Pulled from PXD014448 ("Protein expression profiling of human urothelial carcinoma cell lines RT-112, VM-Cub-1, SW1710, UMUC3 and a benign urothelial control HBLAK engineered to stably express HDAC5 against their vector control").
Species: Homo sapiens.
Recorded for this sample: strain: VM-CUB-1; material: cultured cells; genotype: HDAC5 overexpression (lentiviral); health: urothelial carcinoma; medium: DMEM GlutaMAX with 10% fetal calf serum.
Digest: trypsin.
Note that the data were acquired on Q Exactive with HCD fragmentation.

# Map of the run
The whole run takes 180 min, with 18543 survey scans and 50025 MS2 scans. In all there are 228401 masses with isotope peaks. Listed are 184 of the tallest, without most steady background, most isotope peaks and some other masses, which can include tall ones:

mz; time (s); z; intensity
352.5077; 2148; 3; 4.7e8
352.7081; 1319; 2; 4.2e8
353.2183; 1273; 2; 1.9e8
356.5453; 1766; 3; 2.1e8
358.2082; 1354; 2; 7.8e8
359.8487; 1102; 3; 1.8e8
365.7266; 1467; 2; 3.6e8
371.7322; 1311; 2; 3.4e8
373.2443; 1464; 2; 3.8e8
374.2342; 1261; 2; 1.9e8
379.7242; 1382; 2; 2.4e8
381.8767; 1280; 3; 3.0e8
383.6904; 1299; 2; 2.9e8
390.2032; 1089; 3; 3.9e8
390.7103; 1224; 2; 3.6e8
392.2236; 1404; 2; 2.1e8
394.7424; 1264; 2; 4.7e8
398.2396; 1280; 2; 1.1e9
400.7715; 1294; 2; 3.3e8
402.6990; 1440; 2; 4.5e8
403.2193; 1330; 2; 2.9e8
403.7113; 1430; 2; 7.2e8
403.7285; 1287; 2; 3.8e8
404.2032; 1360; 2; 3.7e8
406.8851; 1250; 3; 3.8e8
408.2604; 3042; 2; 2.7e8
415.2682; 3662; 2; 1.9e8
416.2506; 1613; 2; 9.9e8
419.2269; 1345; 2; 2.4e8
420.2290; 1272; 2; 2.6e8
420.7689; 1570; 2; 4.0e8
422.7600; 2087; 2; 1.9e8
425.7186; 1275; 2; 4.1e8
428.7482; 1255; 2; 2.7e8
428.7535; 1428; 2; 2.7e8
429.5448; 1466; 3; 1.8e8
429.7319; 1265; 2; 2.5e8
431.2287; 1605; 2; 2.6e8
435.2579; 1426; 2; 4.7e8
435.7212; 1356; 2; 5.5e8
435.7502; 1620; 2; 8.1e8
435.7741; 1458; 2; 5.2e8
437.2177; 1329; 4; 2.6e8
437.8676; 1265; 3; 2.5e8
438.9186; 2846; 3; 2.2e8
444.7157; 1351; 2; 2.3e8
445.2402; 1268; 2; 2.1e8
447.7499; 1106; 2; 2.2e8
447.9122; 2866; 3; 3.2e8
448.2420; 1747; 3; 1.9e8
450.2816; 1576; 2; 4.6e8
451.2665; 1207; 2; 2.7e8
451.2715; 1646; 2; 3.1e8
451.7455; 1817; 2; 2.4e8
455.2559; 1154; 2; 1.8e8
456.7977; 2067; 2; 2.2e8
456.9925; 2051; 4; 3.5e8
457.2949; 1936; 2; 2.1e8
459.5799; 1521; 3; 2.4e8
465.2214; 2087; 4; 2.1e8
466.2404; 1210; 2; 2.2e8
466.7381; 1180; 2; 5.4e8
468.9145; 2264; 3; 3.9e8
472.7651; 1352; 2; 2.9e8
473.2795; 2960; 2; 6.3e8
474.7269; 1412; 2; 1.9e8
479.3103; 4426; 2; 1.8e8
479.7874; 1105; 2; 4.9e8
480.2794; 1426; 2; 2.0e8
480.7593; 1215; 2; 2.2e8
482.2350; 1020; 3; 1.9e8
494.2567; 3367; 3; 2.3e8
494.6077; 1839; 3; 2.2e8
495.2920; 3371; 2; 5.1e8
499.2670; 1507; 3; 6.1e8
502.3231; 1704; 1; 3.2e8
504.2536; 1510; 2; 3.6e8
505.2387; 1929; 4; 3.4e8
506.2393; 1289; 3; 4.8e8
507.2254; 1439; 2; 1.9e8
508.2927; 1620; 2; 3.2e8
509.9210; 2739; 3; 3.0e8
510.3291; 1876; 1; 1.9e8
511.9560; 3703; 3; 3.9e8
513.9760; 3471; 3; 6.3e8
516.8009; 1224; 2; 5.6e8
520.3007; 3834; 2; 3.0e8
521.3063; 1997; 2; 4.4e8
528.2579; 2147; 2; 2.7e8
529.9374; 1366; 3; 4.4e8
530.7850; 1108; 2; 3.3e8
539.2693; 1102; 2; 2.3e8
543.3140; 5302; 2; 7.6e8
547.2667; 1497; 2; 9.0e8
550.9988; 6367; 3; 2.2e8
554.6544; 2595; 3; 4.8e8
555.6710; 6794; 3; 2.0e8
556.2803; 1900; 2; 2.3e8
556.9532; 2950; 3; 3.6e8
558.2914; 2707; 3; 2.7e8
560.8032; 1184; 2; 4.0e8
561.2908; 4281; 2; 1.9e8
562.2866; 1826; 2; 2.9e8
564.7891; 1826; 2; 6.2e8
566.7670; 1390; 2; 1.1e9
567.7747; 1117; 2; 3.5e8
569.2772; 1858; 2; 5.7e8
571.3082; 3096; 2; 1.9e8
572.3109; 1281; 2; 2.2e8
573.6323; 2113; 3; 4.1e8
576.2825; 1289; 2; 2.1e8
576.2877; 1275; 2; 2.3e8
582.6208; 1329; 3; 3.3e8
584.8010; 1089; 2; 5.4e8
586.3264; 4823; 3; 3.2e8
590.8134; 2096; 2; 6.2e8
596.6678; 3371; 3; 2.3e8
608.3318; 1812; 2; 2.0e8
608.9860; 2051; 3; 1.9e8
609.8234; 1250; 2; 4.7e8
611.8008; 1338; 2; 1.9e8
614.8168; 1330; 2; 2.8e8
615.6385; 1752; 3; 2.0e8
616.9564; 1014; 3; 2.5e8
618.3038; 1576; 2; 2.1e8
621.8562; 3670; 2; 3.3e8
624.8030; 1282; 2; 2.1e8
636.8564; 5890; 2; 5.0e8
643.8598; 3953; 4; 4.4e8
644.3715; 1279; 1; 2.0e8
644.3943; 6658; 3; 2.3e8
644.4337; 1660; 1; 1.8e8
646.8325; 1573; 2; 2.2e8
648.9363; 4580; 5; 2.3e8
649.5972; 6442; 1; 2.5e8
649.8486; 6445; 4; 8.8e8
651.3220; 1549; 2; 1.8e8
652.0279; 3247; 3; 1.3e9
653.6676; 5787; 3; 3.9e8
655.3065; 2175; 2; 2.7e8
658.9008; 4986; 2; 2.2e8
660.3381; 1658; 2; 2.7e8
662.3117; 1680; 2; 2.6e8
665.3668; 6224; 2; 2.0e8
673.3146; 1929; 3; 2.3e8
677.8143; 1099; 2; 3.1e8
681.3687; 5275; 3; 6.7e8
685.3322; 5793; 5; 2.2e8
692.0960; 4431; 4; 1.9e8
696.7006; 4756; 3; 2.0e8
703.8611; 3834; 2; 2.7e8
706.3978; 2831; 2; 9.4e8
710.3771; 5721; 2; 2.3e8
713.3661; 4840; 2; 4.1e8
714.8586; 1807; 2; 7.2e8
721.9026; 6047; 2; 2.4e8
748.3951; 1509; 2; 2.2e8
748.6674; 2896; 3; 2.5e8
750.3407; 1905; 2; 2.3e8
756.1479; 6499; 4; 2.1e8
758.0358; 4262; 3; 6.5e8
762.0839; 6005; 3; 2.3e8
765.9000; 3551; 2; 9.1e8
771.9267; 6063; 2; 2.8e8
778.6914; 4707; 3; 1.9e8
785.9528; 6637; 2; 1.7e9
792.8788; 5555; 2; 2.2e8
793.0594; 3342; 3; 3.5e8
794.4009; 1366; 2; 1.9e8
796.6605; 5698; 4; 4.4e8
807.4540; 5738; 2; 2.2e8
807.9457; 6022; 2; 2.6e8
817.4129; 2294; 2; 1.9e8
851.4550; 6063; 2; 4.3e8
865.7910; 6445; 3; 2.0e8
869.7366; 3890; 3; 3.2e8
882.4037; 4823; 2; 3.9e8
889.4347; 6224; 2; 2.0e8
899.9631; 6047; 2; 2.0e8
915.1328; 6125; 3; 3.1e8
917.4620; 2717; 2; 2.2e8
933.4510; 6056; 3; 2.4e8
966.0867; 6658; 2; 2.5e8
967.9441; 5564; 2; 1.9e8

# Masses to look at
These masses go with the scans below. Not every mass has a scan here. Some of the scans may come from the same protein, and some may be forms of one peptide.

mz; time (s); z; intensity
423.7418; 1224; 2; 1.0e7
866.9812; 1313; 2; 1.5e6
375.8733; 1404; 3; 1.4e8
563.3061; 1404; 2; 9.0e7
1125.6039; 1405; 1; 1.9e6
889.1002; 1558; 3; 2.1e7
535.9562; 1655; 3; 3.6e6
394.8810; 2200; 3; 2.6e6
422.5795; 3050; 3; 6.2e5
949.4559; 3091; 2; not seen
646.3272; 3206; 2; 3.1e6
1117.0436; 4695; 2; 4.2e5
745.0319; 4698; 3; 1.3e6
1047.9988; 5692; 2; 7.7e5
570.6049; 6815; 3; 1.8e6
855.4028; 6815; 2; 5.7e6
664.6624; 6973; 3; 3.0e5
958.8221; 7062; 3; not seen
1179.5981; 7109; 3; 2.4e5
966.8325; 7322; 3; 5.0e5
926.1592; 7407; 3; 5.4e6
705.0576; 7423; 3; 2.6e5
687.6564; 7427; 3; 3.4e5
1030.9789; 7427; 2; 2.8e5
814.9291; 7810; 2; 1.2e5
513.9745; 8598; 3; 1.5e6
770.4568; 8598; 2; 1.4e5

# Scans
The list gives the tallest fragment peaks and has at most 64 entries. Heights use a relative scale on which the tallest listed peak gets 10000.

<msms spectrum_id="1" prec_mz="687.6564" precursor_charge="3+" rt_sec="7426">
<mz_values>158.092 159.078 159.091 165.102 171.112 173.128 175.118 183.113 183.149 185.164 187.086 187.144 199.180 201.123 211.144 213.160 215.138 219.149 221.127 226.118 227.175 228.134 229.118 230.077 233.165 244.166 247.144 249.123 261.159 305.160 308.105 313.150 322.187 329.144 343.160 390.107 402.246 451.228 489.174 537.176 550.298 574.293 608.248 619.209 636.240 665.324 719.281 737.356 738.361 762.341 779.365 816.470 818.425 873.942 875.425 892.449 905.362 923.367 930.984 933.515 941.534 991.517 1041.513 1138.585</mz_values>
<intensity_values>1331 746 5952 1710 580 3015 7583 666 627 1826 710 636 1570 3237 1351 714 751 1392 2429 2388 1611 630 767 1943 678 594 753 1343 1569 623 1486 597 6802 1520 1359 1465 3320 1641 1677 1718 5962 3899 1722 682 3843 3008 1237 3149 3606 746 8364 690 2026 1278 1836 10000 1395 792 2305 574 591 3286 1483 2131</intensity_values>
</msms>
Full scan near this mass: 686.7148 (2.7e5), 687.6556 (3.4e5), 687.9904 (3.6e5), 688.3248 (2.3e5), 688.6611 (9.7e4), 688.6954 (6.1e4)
Assigned peaks:
ion	m/z
y1 +R	175.118
y2 +F	322.187
y3 +E	451.228
y3++	226.118
y4 +V	550.298
y5 +D	665.324
y6 +N	779.365
y7 +L	892.449
y8 +V	991.517
y9 +F	1138.585
b2 +FC[Carbamidomethyl]	308.105
b4 +DN	537.176
b5 +V	636.240
b7 +WT	923.367
y1-NH3	158.092
y2-NH3	305.160
y6-NH3	762.341
y7-NH3	875.425
b5-NH3	619.209
b7-H2O	905.362
a5	608.248
VL-CO internal	185.164
VE-CO internal	201.123
VL internal	213.160
FV-CO internal	219.149
TF-CO internal	221.127
LN internal	228.134
VE internal	229.118
DN internal	230.077
FV internal	247.144
TF internal	249.123
DNV internal	329.144
LND internal	343.160
C[Carbamidomethyl]DN internal	390.107
C[Carbamidomethyl]DNV internal	489.174
Imm-W	159.091
Best hit: FC[Carbamidomethyl]DNVWTFVLNDVEFR, 99%

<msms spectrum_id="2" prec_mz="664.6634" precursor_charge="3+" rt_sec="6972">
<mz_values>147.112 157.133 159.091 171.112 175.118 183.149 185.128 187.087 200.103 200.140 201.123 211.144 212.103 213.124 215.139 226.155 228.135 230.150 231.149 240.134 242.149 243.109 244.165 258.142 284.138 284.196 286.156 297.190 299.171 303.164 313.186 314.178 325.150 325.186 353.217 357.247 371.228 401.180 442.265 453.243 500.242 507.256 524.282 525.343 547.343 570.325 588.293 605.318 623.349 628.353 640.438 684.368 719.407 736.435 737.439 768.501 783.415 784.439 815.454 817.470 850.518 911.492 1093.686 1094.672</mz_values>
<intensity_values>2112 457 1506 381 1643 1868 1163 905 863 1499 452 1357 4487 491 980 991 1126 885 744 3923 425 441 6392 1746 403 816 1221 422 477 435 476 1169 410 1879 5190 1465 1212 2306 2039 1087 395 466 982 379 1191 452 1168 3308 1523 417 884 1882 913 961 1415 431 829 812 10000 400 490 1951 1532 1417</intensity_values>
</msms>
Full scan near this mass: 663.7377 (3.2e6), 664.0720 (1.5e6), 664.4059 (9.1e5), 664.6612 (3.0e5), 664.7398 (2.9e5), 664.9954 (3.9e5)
Assigned peaks:
ion	m/z
y1 +R	175.118
y4 +PWF	605.318
y4++	303.164
y6 +PL	815.454
b2 +VW	286.156
b3 +D	401.180
b4 +V	500.242
y4-NH3	588.293
Imm-W	159.091
Best hit: VWDVSTETC[Carbamidomethyl]VPLPWFR, 90%

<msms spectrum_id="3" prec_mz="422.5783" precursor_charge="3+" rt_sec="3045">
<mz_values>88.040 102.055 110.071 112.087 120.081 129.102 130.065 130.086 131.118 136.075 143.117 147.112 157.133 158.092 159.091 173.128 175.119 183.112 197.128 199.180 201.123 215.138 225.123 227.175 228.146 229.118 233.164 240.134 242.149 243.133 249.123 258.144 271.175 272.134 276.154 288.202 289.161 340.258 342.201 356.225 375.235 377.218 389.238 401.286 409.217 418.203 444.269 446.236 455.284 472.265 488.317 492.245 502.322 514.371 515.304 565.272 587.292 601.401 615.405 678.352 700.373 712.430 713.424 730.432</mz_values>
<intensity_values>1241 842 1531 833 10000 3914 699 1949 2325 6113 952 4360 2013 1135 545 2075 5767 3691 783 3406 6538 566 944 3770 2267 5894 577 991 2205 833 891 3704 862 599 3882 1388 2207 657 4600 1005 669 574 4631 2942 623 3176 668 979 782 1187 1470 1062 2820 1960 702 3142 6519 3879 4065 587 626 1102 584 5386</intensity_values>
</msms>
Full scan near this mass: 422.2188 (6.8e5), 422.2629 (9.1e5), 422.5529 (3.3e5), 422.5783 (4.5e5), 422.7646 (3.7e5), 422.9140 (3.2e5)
Assigned peaks:
ion	m/z
y1 +R	175.119
y2 +I	288.202
y3 +I	401.286
y4 +I	514.371
b3 +KTF	377.218
b4 +D	492.245
y1-NH3	158.092
y2-NH3	271.175
III internal	340.258
Imm-D	88.040
Imm-R-NH3	112.087
Imm-F	120.081
Imm-Y	136.075
Best hit: KTFDPYIIIR, 95%
Further peaks fit a co-eluting peptide: RAPFDLFENR (3+, m/z 422.22): b2 228.146, y2 289.161, y3 418.203, b4 472.265, y4 565.272, b5 587.292, y5 678.352, b6 700.373

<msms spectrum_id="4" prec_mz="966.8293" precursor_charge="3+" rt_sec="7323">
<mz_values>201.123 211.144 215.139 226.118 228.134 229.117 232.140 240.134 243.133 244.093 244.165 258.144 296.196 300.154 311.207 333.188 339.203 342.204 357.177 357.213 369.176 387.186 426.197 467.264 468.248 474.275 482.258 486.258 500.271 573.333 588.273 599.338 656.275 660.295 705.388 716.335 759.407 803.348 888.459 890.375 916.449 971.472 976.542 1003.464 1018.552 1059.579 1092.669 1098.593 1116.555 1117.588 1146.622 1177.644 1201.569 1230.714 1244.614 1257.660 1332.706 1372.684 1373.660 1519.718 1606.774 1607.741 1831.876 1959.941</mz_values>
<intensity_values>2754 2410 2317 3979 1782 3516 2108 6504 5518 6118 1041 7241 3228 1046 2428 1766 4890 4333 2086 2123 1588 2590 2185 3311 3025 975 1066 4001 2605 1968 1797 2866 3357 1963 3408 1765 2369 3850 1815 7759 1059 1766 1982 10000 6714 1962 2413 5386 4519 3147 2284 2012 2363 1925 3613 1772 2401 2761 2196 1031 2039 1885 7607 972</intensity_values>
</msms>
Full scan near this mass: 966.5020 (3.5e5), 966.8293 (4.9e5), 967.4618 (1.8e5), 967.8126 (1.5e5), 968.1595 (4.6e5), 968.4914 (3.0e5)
Assigned peaks:
ion	m/z
y2 +GR	232.140
y3 +T	333.188
y5 +C[Carbamidomethyl]Y	656.275
y6 +F	803.348
y7 +S	890.375
y8 +L	1003.464
y9 +I	1116.555
y10 +Q	1244.614
y11 +Q	1372.684
y12 +F	1519.718
y13 +S	1606.774
y15 +PQ	1831.876
y15++	916.449
y16 +Q	1959.941
b3 +SAV	258.144
b4 +V	357.213
b5 +E	486.258
b6 +L	599.338
y16-H2O++	971.472
b3-H2O	240.134
b4-H2O	339.203
b5-H2O	468.248
LS internal	201.123
LP internal	211.144
EL-CO internal	215.139
QP internal	226.118
VQ internal	228.134
VE internal	229.117
EL internal	243.133
VEL internal	342.204
PAAVQ internal	467.264
PQSFQ internal	588.273
PQSFQQ internal	716.335
Best hit: SAVVELPAAVQPQSFQQILSFC[Carbamidomethyl]YTGR selected as M+2, 90%

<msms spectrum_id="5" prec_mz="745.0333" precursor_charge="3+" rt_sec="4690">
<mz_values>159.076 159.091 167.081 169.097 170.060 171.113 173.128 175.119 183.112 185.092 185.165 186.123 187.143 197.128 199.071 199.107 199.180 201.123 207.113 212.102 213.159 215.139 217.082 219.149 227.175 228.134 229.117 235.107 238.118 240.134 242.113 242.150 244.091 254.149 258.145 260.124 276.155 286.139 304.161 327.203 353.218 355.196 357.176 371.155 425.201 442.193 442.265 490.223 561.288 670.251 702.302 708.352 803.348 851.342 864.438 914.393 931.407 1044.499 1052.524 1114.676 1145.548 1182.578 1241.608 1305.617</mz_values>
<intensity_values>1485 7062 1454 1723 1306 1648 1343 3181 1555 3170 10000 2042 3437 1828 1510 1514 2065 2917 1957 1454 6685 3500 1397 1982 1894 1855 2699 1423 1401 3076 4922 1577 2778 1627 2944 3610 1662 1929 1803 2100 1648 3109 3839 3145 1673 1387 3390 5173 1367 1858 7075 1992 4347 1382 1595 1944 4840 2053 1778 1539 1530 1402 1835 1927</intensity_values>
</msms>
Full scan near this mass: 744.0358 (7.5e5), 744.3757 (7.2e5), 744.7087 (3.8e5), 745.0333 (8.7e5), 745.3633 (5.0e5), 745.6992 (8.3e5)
Assigned peaks:
ion	m/z
y1 +R	175.119
y2 +E	304.161
y4 +GE	490.223
y6 +PD	702.302
y7 +T	803.348
y8 +Q	931.407
y9 +I	1044.499
y10 +T	1145.548
b2 +SA	159.076
b3 +T	260.124
y8-NH3	914.393
b3-H2O	242.113
b4-H2O	355.196
VAD internal	286.139
TPDG internal	371.155
QTPD internal	442.193
Best hit: SATIVADLSETTIQTPDGEER, 99%

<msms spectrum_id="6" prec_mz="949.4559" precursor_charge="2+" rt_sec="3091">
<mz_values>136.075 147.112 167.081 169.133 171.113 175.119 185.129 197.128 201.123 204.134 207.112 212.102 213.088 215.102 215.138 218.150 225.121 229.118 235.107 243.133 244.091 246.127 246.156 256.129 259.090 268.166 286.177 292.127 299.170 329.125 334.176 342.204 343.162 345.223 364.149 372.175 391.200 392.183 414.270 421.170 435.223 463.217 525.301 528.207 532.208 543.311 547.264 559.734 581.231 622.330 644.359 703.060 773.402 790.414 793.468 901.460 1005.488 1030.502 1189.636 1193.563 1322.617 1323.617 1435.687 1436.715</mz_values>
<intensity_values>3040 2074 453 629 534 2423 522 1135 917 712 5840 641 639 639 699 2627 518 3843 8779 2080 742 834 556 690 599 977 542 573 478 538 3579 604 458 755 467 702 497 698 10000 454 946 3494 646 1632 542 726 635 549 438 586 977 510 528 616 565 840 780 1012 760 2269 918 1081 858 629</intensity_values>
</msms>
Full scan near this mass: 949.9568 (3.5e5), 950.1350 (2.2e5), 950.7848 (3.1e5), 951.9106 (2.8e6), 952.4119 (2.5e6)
Assigned peaks:
ion	m/z
y1 +K	147.112
y2 +A	218.150
y4 +PV	414.270
y5 +E	543.311
y6 +T	644.359
y7 +E	773.402
y8 +Q	901.460
y9 +E	1030.502
y10 +Y	1193.563
y11 +E	1322.617
y12 +I	1435.687
b2 +AY	235.107
b3 +V	334.176
b4 +E	463.217
y2-NH3	201.123
y5-H2O	525.301
a2	207.112
a4	435.223
PV-CO internal	169.133
VA internal	171.113
PV internal	197.128
EI-CO internal	215.138
EI-H2O internal	225.121
VE internal	229.118
EI internal	243.133
PVA internal	268.166
VEI internal	342.204
EIE internal	372.175
YVE internal	392.183
YEQ internal	421.170
Imm-Y	136.075
y11 M+1	1323.617
Best hit: AYVEIEYEQETEPVAK, 99%

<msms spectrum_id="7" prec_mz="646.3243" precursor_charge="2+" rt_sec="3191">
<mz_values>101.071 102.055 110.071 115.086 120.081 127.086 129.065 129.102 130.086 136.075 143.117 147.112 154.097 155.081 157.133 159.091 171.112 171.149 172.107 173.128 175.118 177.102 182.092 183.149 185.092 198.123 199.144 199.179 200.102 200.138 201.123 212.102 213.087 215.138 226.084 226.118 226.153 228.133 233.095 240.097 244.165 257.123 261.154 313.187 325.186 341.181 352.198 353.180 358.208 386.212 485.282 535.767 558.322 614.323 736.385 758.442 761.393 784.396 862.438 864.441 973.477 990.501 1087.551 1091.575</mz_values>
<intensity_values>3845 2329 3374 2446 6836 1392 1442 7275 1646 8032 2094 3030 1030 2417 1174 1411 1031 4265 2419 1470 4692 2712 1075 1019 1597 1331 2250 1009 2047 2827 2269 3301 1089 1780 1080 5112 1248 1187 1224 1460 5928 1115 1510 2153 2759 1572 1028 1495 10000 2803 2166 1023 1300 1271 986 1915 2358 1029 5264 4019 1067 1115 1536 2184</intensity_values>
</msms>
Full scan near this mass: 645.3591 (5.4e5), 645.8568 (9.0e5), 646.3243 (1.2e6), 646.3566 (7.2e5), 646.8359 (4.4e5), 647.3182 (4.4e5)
Assigned peaks:
ion	m/z
y1 +R	175.118
y4 +GPG	386.212
y5 +V	485.282
y6 +E	614.323
y7 +F	761.393
y8 +T	862.438
y9 +Q	990.501
y10 +P	1087.551
y9-NH3	973.477
y10-NH3++	535.767
a2	177.102
GPG internal	212.102
Imm-Q	101.071
Imm-E	102.055
Imm-F	120.081
Best hit: GFPQTFEVGPGR, 99%
Further peaks fit a co-eluting peptide: QAGLYSISLPNK (2+, m/z 645.86): y1 147.112, b2 200.102, b3 257.123, y2 261.154, y3 358.208, y5 558.322, y7 758.442

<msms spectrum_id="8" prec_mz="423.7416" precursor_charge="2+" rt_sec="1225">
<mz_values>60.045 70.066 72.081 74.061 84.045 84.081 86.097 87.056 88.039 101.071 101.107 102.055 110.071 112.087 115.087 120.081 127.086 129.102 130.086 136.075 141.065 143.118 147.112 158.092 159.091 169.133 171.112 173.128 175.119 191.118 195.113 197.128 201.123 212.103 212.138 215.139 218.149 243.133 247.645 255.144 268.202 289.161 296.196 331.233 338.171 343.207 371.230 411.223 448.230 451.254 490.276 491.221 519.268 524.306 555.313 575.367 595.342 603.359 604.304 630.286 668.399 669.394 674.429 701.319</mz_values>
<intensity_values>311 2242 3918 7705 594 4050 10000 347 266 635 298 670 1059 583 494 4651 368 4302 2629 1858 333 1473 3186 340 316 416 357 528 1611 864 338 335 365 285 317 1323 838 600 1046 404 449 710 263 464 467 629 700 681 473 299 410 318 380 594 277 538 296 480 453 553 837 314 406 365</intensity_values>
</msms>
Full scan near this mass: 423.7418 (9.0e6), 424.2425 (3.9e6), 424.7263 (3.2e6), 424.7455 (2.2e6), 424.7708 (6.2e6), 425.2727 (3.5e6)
Assigned peaks:
ion	m/z
y1 +K	147.112
y4 +VM[Oxidation]P	490.276
y5 +L	603.359
y1-H2O	129.102
y1-NH3	130.086
a1	101.107
Imm-P	70.066
Imm-V	72.081
Imm-K-NH3	84.081
Imm-L/I	86.097
Imm-D	88.039
Best hit: KDLVM[Oxidation]PK, 55% or something else, 45%

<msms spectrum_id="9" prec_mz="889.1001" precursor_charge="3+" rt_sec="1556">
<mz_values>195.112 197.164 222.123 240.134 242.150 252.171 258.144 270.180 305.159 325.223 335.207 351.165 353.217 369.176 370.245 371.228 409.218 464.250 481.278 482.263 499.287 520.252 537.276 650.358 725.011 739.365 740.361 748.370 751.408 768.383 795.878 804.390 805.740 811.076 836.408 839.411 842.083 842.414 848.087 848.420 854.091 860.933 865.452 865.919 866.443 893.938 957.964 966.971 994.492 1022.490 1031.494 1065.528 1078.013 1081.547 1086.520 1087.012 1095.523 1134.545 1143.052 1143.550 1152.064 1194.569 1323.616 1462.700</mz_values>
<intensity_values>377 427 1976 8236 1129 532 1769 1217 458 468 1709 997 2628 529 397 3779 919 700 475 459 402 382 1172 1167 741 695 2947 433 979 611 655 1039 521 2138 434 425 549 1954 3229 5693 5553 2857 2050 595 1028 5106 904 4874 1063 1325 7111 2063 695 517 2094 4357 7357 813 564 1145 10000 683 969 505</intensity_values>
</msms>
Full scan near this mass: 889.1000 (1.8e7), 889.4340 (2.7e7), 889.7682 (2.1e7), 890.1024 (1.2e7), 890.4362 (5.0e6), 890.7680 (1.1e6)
Assigned peaks:
ion	m/z
y3 +SFR	409.218
y4 +Q	537.276
y5 +L	650.358
y6 +T	751.408
y7 +N	865.452
y8 +E	994.492
y9 +A	1065.528
y10 +E	1194.569
y11 +E	1323.616
y12++ +R	740.361
y13++ +Q	804.390
y14++ +L	860.933
b2 +EK	258.144
b3 +L	371.228
b4 +Q	499.287
b13++	836.408
y2-NH3	305.159
y4-NH3	520.252
y7-NH3	848.420
y12-NH3	1462.700
y13-NH3++	795.878
b2-H2O	240.134
b3-H2O	353.217
b4-H2O	481.278
b4-NH3	482.263
b6-H2O	739.365
KLQ internal	370.245
Best hit: EKLQEEM[Carbamidomethyl]LQREEAENTLQSFR, 65% or something else, 35%

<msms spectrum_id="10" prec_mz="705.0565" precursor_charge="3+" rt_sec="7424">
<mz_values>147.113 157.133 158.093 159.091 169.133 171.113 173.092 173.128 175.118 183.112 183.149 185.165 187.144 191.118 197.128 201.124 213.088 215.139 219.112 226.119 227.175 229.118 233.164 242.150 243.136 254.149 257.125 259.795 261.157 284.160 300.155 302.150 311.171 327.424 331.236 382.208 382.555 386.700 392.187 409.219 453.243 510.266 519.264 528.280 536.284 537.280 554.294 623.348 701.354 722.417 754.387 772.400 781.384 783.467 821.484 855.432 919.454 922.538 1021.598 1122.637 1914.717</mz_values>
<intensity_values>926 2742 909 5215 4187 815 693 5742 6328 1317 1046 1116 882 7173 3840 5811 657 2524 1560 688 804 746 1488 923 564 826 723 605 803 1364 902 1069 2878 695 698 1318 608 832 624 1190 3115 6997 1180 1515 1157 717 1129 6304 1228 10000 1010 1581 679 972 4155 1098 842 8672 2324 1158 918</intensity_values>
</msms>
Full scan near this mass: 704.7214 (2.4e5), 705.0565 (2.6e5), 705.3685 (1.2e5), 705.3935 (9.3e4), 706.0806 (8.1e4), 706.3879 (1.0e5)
Assigned peaks:
ion	m/z
y1 +R	175.118
y3 +YA	409.219
y4 +T	510.266
y5 +L	623.348
y6 +V	722.417
y7 +V	821.484
y8 +T	922.538
y9 +V	1021.598
b2 +AF	219.112
b8	772.400
y1-NH3	158.093
y3-NH3	392.187
b8-H2O	754.387
a2	191.118
PV-CO internal	169.133
AT internal	173.092
TV-CO internal	173.128
TV-H2O internal	183.112
LT-CO internal	187.144
PV internal	197.128
TV internal	201.124
LT internal	215.139
NAA internal	257.125
PVN internal	311.171
PVNA internal	382.208
PVNAA internal	453.243
PVNAAT internal	554.294
Best hit: AFPVNAATFATVTVVLTYAR selected as M+1, 99%

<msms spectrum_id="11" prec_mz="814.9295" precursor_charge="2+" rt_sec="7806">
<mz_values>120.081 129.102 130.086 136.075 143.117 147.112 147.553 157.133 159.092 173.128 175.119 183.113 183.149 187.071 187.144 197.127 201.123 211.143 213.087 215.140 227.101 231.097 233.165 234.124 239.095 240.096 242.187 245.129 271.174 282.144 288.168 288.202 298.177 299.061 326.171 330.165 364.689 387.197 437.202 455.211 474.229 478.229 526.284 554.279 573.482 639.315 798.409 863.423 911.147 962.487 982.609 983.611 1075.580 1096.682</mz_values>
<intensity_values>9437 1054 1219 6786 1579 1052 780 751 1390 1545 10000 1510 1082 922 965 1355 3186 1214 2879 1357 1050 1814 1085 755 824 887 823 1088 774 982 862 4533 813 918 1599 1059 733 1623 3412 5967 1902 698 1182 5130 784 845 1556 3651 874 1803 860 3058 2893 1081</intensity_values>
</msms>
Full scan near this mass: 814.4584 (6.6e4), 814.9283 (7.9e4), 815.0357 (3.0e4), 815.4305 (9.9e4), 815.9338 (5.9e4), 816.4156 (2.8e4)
Assigned peaks:
ion	m/z
y1 +R	175.119
y3 +PD	387.197
y4 +S	474.229
y7 +FEL	863.423
y8 +V	962.487
y9 +L	1075.580
b3 +[Gln->pyro-Glu]-QLT	326.171
b4 +E	455.211
b5 +V	554.279
b4-H2O	437.202
a2	197.127
a3	298.177
a5	526.284
LS-CO internal	173.128
LS-H2O internal	183.113
LT-CO internal	187.144
LS internal	201.123
PD internal	213.087
LT internal	215.140
TE internal	231.097
TEV internal	330.165
Imm-F	120.081
Best hit: [Gln->pyro-Glu]-QLTEVLVFELSPDR, 99%

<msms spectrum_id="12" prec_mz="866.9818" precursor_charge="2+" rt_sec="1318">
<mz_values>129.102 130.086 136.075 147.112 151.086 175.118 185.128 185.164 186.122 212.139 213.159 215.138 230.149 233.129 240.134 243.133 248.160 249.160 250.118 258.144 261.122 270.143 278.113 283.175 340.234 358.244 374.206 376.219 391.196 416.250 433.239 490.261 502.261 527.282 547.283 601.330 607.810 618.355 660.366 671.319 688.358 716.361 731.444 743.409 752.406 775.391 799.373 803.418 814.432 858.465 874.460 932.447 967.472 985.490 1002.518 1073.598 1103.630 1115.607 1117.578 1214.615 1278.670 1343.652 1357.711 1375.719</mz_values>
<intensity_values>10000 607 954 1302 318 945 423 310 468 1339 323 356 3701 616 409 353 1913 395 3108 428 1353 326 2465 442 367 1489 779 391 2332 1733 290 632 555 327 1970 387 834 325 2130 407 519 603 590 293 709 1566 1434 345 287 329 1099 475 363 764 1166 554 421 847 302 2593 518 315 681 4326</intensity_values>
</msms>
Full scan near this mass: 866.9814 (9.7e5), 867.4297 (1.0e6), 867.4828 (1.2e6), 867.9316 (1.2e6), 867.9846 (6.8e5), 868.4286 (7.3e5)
Assigned peaks:
ion	m/z
y1 +K	147.112
y2 +T	248.160
y3 +Q	376.219
y4 +G	433.239
y5 +G	490.261
y6 +G	547.283
y7 +I	660.366
y8 +D	775.391
y9 +V	874.460
y10 +Q	1002.518
y11 +I	1115.607
y12 +Y	1278.670
y13 +P	1375.719
y13++	688.358
y14++ +K	752.406
b2 +KT	230.149
b3 +K	358.244
b5 +PY	618.355
b6 +I	731.444
b9 +QVD	1073.598
b14++	743.409
y1-H2O	129.102
y1-NH3	130.086
y10-NH3	985.490
y13-H2O	1357.711
b2-H2O	212.139
b3-H2O	340.234
b5-NH3	601.330
prec-NH3++	858.465
PY-CO internal	233.129
PY internal	261.122
PYI internal	374.206
PYIQ internal	502.261
PYIQVD internal	716.361
Imm-Y	136.075
Best hit: KTKPYIQVDIGGGQTK, 99%

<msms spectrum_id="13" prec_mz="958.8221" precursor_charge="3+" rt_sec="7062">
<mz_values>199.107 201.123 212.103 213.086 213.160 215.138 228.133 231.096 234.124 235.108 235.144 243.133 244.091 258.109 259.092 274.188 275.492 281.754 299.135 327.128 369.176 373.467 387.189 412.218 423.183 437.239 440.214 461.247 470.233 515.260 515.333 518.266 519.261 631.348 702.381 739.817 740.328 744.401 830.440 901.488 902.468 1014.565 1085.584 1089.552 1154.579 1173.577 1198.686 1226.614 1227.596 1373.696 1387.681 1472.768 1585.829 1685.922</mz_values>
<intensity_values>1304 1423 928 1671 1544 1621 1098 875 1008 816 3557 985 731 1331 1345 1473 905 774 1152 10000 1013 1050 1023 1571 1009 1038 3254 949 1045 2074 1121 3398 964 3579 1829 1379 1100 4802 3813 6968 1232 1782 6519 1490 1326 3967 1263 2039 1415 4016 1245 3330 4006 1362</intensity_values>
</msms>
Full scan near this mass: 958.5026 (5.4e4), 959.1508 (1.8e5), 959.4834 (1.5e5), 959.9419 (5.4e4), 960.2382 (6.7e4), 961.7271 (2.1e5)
Assigned peaks:
ion	m/z
y4	461.247
y5 +G	518.266
y6 +I	631.348
y7 +A	702.381
y8 +Q	830.440
y9 +A	901.488
y10 +L	1014.565
y12 +IA	1198.686
b5	515.260
Best hit: VVC[Carbamidomethyl]GVSEQTTC[Carbamidomethyl]QEVVIALAQAIGQTGR, 90%

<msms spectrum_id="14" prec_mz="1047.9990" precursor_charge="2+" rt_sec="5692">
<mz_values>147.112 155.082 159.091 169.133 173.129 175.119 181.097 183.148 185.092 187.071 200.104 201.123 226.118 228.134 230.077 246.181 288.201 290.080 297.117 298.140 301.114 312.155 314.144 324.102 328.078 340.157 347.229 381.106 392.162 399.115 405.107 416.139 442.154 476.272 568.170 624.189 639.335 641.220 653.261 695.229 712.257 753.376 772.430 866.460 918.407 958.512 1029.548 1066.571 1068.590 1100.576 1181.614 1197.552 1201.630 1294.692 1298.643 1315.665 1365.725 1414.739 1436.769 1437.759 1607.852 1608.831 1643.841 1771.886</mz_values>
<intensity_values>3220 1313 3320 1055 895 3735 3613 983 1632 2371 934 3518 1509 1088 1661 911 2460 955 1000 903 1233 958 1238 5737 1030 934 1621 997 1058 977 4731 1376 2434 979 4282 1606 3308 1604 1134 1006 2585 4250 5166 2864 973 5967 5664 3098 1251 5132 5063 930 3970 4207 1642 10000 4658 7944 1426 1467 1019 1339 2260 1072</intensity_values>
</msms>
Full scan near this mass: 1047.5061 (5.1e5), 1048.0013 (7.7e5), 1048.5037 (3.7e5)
Assigned peaks:
ion	m/z
y1 +R	175.119
y2 +L	288.201
y7	772.430
y8 +W	958.512
y9 +A	1029.548
y10 +A	1100.576
y11 +T	1201.630
y12 +N	1315.665
y13 +V	1414.739
y16 +EDI	1771.886
b2 +YC[Carbamidomethyl]	324.102
b4 +ED	568.170
y12-NH3	1298.643
C[Carbamidomethyl]E internal	290.080
C[Carbamidomethyl]ED internal	405.107
Imm-W	159.091
Best hit: YC[Carbamidomethyl]EDIVNTAAWGGQLELR, 99%
Further peaks fit a co-eluting peptide: ADNDAGNAAIDSLLNYETVK (2+, m/z 1047.50): y1 147.112, b2 187.071, y2 246.181, b3 301.114, y3 347.229, b4 416.139, y4 476.272, y5 639.335, y6 753.376, y7 866.460, y9 1066.571, y11 1294.692, y12 1365.725, y13 1436.769

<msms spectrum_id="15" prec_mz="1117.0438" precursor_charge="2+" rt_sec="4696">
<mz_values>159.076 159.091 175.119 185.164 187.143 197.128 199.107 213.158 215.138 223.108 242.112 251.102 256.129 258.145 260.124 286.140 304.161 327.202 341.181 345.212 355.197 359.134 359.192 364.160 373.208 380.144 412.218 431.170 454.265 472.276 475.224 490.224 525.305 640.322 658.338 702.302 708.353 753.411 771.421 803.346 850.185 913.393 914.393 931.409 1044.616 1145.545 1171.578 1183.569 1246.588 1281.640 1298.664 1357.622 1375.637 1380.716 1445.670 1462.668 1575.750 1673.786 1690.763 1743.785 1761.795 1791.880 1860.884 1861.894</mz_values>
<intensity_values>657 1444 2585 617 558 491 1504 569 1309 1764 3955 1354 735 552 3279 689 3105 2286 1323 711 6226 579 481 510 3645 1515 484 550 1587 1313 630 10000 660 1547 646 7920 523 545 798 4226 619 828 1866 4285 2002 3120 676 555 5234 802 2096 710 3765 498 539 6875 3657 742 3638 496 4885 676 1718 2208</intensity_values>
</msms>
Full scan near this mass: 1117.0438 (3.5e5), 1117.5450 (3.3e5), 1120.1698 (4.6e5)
Same neutral mass as scan 5, in a different charge state and at about the same time. Recurring here: scan 5's b3, y1, y2, y4, y6, y7, y8 and y10.
Assigned peaks:
ion	m/z
y1 +R	175.119
y2 +E	304.161
y4 +GE	490.224
y6 +PD	702.302
y7 +T	803.346
y8 +Q	931.409
y10 +TI	1145.545
y11 +T	1246.588
y12 +E	1375.637
y13 +S	1462.668
y14 +L	1575.750
y15 +D	1690.763
y16 +A	1761.795
y17 +V	1860.884
b2 +SA	159.076
b3 +T	260.124
b4 +I	373.208
b5 +V	472.276
b7 +AD	658.338
b8 +L	771.421
y8-H2O	913.393
y8-NH3	914.393
y12-H2O	1357.622
y16-H2O	1743.785
b3-H2O	242.112
b4-H2O	355.197
b5-H2O	454.265
b6-H2O	525.305
b7-H2O	640.322
b8-H2O	753.411
b12-H2O	1171.578
a4	345.212
IV-CO internal	185.164
TI-CO internal	187.143
TI-H2O internal	197.128
TP internal	199.107
IV internal	213.158
TI internal	215.138
VAD internal	286.140
y17 M+1	1861.894
Best hit: SATIVADLSETTIQTPDGEER, 99%

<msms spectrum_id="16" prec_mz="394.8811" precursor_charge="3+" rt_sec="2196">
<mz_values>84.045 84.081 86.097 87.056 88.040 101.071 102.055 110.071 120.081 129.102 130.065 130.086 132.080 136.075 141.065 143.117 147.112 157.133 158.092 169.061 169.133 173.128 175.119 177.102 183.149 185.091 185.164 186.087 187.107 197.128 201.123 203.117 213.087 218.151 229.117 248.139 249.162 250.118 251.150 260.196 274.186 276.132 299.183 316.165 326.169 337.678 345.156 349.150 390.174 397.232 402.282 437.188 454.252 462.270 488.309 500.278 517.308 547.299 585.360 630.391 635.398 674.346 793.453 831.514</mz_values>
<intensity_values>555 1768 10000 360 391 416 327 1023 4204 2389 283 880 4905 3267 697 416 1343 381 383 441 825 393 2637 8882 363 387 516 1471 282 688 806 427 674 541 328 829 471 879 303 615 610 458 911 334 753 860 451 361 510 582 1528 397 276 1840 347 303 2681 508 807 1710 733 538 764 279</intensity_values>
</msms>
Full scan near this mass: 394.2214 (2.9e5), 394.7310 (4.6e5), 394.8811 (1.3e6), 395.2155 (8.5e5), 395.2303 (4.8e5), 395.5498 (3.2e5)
Assigned peaks:
ion	m/z
y1 +R	175.119
y2 +V	274.186
y3 +K	402.282
y4 +D	517.308
y5 +I	630.391
y6 +Y	793.453
y6++	397.232
y7++ +N	454.252
b2 +[Carbamidomethyl]-FA	276.132
b3 +N	390.174
y1-NH3	158.092
y4-NH3	500.278
a1	177.102
a2	248.139
AN internal	186.087
ID-CO internal	201.123
ID internal	229.117
ANY internal	349.150
Imm-K-NH3	84.081
Imm-L/I	86.097
Imm-N	87.056
Imm-D	88.040
Imm-F	120.081
Imm-Y	136.075
Best hit: [Carbamidomethyl]-FANYIDKVR, 70% or something else, 30%

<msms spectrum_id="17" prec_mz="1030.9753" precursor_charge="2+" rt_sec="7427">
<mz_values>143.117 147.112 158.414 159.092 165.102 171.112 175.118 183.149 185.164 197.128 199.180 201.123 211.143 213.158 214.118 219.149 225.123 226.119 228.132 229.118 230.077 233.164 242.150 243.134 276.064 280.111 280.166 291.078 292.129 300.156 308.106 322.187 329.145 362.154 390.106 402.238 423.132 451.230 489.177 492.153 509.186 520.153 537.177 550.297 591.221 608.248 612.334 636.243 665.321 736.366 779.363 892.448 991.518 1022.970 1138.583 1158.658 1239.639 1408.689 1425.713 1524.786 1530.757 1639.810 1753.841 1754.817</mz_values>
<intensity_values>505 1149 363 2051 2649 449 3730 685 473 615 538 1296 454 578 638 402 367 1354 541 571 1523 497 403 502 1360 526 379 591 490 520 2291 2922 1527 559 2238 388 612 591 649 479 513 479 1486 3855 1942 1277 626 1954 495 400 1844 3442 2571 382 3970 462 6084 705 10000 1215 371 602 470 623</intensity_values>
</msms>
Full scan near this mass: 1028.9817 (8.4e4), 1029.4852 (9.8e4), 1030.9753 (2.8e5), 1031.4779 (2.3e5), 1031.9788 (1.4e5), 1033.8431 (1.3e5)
Same neutral mass as scan 1, at another charge and at about the same time. Shared peaks include that scan's y2, y3, y4, y5, y6, y7, y8 and y9.
Assigned peaks:
ion	m/z
y1 +R	175.118
y2 +F	322.187
y3 +E	451.230
y4 +V	550.297
y5 +D	665.321
y6 +N	779.363
y7 +L	892.448
y8 +V	991.518
y9 +F	1138.583
y10 +T	1239.639
y11 +W	1425.713
y12 +V	1524.786
y14 +DN	1753.841
b2 +FC[Carbamidomethyl]	308.106
b3 +D	423.132
b4 +N	537.177
b5 +V	636.243
y11-NH3	1408.689
b4-NH3	520.153
a2	280.111
a5	608.248
VL-CO internal	185.164
VE-CO internal	201.123
VL internal	213.158
NV internal	214.118
LN internal	228.132
VE internal	229.118
DN internal	230.077
C[Carbamidomethyl]D internal	276.064
DNV internal	329.145
C[Carbamidomethyl]DN internal	390.106
C[Carbamidomethyl]DNV internal	489.177
Imm-W	159.092
Best hit: FC[Carbamidomethyl]DNVWTFVLNDVEFR, 99%

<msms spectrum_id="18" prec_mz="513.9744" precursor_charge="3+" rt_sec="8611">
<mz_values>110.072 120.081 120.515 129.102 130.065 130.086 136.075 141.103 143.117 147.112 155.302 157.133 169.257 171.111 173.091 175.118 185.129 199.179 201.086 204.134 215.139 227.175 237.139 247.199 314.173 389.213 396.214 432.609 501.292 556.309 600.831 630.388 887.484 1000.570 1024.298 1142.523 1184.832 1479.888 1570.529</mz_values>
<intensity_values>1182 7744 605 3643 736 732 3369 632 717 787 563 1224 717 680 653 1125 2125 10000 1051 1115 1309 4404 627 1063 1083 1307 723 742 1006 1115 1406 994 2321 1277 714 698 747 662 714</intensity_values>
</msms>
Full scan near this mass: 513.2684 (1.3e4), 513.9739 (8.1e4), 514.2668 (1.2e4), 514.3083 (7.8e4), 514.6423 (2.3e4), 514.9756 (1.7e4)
Assigned peaks:
ion	m/z
y1 +K	147.112
y2 +G	204.134
y4 +GQ	389.213
y6 +LK	630.388
y8 +EQ	887.484
y9 +L	1000.570
y11++ +AE	600.831
b2 +IL	227.175
y1-H2O	129.102
y1-NH3	130.086
y10-H2O++	556.309
a2	199.179
LA-CO internal	157.133
AE-CO internal	173.091
LA internal	185.129
AE internal	201.086
Best hit: ILLAELEQLKGQGK, 99%

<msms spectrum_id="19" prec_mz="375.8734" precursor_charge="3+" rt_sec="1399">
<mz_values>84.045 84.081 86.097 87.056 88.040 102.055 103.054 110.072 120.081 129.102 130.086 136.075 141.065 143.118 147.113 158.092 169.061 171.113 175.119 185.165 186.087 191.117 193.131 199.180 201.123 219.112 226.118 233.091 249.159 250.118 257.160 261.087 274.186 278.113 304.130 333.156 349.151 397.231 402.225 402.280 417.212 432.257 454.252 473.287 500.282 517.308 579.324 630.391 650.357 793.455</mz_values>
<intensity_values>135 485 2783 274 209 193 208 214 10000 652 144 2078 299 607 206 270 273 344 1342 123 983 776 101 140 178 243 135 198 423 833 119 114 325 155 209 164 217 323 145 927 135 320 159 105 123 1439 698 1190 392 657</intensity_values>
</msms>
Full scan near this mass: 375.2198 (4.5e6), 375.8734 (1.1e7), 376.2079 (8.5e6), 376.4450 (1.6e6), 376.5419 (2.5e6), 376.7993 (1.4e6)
Assigned peaks:
ion	m/z
y1 +R	175.119
y2 +V	274.186
y3 +K	402.280
y4 +D	517.308
y5 +I	630.391
y6 +Y	793.455
y6++	397.231
y7++ +N	454.252
b2 +FA	219.112
b3 +N	333.156
y1-NH3	158.092
y2-NH3	257.160
y3-NH3++	193.131
y4-NH3	500.282
a2	191.117
AN internal	186.087
NY-CO internal	250.118
NY internal	278.113
ANY internal	349.151
Imm-K-NH3	84.081
Imm-L/I	86.097
Imm-N	87.056
Imm-D	88.040
Imm-F	120.081
Imm-Y	136.075
Best hit: FANYIDKVR, 99%

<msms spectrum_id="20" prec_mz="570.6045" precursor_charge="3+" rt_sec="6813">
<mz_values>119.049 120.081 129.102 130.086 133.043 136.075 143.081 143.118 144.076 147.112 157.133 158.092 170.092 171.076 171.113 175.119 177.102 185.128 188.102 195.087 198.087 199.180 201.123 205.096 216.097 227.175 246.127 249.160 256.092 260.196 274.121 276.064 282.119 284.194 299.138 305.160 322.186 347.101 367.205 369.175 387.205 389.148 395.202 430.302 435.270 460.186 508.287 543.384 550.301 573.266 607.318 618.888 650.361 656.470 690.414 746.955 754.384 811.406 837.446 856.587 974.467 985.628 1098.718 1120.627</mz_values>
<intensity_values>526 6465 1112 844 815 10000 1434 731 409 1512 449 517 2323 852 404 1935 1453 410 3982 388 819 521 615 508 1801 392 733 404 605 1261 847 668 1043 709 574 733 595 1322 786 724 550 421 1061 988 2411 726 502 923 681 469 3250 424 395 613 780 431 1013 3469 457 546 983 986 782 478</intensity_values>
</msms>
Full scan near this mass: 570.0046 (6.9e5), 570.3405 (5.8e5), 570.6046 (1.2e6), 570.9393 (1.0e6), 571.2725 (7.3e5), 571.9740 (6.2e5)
Assigned peaks:
ion	m/z
y1 +R	175.119
y2 +F	322.186
y3 +I	435.270
y4 +D	550.301
y5 +G	607.318
y6 +F	754.384
y7 +G	811.406
y8 +Y	974.467
b3 +ADC[Carbamidomethyl]	347.101
b4 +I	460.186
b5 +L	573.266
y1-NH3	158.092
y2-NH3	305.160
GF-CO internal	177.102
IL-CO internal	199.180
GF internal	205.096
IL internal	227.175
C[Carbamidomethyl]I-CO internal	246.127
C[Carbamidomethyl]I internal	274.121
DC[Carbamidomethyl] internal	276.064
C[Carbamidomethyl]IL internal	387.205
DC[Carbamidomethyl]I internal	389.148
Imm-F	120.081
Imm-C(cam)	133.043
Imm-Y	136.075
Best hit: ADC[Carbamidomethyl]ILYYGFGDIFR, 99%

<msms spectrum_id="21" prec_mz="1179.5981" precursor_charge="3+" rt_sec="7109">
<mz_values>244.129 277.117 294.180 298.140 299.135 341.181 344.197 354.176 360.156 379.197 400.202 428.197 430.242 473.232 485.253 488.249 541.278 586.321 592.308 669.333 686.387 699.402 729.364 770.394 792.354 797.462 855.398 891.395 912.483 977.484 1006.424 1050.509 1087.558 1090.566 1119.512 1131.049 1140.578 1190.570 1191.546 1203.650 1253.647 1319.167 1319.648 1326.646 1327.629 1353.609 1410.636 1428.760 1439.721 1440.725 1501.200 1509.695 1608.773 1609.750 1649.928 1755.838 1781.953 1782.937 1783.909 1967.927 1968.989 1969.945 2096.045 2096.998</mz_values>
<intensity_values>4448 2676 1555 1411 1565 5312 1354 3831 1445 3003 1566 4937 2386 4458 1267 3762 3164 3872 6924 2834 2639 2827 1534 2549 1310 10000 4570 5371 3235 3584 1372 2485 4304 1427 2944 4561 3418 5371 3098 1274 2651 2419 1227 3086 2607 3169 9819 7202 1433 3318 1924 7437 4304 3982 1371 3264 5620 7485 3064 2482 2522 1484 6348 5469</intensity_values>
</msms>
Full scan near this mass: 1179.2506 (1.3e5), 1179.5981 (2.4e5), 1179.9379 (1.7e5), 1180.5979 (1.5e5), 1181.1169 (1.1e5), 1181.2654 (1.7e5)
Assigned peaks:
ion	m/z
y5	592.308
y6 +H	729.364
y8 +TF	977.484
y9 +I	1090.566
y10 +L	1203.650
y12 +PQ	1428.760
y16	1782.937
y18 +GE	1968.989
y24++	1319.167
b3 +NSP	299.135
y2-NH3	244.129
y13-H2O++	770.394
AQ[Deamidated]P internal	298.140
PVF internal	344.197
LPC[Carbamidomethyl]G internal	428.197
PC[Carbamidomethyl]GII internal	541.278
PVFEL internal	586.321
PVFELL internal	699.402
Best hit: NSPVFELLPC[Carbamidomethyl]GIIQGEPGAQ[Deamidated]PQLITFHPSFNK, 55% or NSPVFELLPC[Carbamidomethyl]GIIQ[Deamidated]GEPGAQPQLITFHPSFNK, 10% or NSPVFELLPC[Carbamidomethyl]GIIQGEPGAQPQLITFHPSFNK selected as M+1, 5% or something else, 30%

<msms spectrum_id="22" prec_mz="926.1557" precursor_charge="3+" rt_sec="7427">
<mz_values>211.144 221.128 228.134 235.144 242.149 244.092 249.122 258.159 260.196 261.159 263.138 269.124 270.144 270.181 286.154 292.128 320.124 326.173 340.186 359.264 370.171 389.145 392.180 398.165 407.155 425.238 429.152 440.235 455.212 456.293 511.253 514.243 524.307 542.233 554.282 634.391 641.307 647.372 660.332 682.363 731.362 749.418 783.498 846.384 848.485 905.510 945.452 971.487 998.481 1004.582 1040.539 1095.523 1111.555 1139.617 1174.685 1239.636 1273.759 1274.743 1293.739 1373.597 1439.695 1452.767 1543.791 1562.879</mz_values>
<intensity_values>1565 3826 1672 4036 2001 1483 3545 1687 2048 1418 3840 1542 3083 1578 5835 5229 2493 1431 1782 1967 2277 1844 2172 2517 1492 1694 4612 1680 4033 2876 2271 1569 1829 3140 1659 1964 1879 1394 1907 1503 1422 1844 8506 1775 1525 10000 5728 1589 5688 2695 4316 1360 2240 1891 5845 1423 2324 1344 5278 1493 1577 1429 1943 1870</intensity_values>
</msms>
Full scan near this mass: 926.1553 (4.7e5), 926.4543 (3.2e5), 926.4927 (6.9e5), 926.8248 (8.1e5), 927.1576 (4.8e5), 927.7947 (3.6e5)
Assigned peaks:
ion	m/z
y2 +LK	260.196
y3 +V	359.264
y7	783.498
y12	1293.739
y12++	647.372
y15 +PAT	1562.879
b2 +TF	249.122
a2	221.128
Best hit: TFITSDFMTGIPATPGNEIPVEVVLK, 60% or something else, 40%

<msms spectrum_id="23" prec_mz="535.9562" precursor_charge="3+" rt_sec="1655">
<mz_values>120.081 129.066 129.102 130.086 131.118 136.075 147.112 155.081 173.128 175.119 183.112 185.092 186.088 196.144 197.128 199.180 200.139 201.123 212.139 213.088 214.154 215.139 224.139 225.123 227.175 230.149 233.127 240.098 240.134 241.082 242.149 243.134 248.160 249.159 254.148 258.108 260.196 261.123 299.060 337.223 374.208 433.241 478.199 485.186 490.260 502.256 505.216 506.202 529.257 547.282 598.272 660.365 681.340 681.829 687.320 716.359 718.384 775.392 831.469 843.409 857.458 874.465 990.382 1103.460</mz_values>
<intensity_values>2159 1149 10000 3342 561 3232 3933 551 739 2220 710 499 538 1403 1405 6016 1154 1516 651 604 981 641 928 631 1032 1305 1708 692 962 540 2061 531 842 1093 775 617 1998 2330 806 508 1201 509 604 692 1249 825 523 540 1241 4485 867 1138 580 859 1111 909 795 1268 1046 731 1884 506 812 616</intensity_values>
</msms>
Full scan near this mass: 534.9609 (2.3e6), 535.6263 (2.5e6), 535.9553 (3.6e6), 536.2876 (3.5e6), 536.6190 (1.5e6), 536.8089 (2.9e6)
Against scan 12, this peptide measures about 127.10 Da lighter. Shared peaks include that scan's y1, y2, y4, y6, y7, y8 and y9.
Assigned peaks:
ion	m/z
y1 +K	147.112
y2 +T	248.160
y4 +GQ	433.241
y6 +GG	547.282
y7 +I	660.365
y8 +D	775.392
y9 +V	874.465
y10++ +Q[Deamidated]	502.256
b2 +TK	230.149
b4 +PY	490.260
b7 +IQ[Deamidated]V	831.469
y1-H2O	129.102
y1-NH3	130.086
b2-H2O	212.139
PYI internal	374.208
Imm-Y	136.075
Best hit: TKPYIQ[Deamidated]VDIGGGQTK, 70% or TKPYIQVDIGGGQTK selected as M+1, 25%
A deamidated peptide is hard to tell from a heavier isotope of the unmodified one.

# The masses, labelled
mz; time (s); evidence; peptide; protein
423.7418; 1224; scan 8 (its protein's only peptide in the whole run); KDLVM[Oxidation]PK (uncertain); TEX13C, if the peptide is right (rests on one peptide)
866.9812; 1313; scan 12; KTKPYIQVDIGGGQTK; HSPA5
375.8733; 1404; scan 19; FANYIDKVR; VIM
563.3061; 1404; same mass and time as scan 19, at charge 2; FANYIDKVR; VIM
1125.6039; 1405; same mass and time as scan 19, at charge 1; FANYIDKVR; VIM
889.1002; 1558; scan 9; EKLQEEM[Carbamidomethyl]LQREEAENTLQSFR (uncertain); VIM, if the peptide is right
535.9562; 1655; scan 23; TKPYIQ[Deamidated]VDIGGGQTK (uncertain); HSPA5
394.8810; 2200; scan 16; [Carbamidomethyl]-FANYIDKVR (uncertain); VIM, if the peptide is right
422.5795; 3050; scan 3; KTFDPYIIIR; KRR1
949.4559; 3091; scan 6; AYVEIEYEQETEPVAK; MAK16
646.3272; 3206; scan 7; GFPQTFEVGPGR; MCAT
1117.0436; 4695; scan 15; SATIVADLSETTIQTPDGEER; AAAS
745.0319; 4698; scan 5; SATIVADLSETTIQTPDGEER; AAAS
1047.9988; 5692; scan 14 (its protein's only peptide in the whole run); YC[Carbamidomethyl]EDIVNTAAWGGQLELR; OTUD6B (rests on one peptide)
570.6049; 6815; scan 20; ADC[Carbamidomethyl]ILYYGFGDIFR; RECQL
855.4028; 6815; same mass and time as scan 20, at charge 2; ADC[Carbamidomethyl]ILYYGFGDIFR; RECQL
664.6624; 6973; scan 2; VWDVSTETC[Carbamidomethyl]VPLPWFR; AAAS
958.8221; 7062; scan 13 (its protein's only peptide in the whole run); VVC[Carbamidomethyl]GVSEQTTC[Carbamidomethyl]QEVVIALAQAIGQTGR; RASSF7 (rests on one peptide)
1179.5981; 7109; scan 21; NSPVFELLPC[Carbamidomethyl]GIIQGEPGAQ[Deamidated]PQLITFHPSFNK (uncertain); AAAS, if the peptide is right
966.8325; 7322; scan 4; SAVVELPAAVQPQSFQQILSFC[Carbamidomethyl]YTGR selected as M+2; -
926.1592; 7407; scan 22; TFITSDFMTGIPATPGNEIPVEVVLK (uncertain); GMPS, if the peptide is right
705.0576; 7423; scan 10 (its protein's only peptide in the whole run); AFPVNAATFATVTVVLTYAR selected as M+1; SLC25A29 (rests on one peptide)
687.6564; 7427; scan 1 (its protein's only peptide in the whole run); FC[Carbamidomethyl]DNVWTFVLNDVEFR; GTF2A2 (rests on one peptide)
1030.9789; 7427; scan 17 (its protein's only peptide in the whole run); FC[Carbamidomethyl]DNVWTFVLNDVEFR; GTF2A2 (rests on one peptide)
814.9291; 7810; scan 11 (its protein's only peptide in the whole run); [Gln->pyro-Glu]-QLTEVLVFELSPDR; EXOC8 (rests on one peptide)
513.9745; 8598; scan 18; ILLAELEQLKGQGK; VIM
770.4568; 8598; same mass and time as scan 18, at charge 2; ILLAELEQLKGQGK; VIM

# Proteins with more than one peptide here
- Scans 2, 5 and 15: 2 peptides of Aladin (AAAS, Q9NRG9). These scans cover residues 271-286 and 374-394 of its 546 residues. Scan 21 may belong here too.
- Scans 12 and 23: 2 peptides of Endoplasmic reticulum chaperone BiP (HSPA5, P11021). These scans cover residues 123-138 of its 654 residues.
- Scans 18 and 19: 2 peptides of Vimentin (VIM, P08670). These scans cover residues 114-122 and 130-143 of its 466 residues. Scans 9 and 16 may belong here too.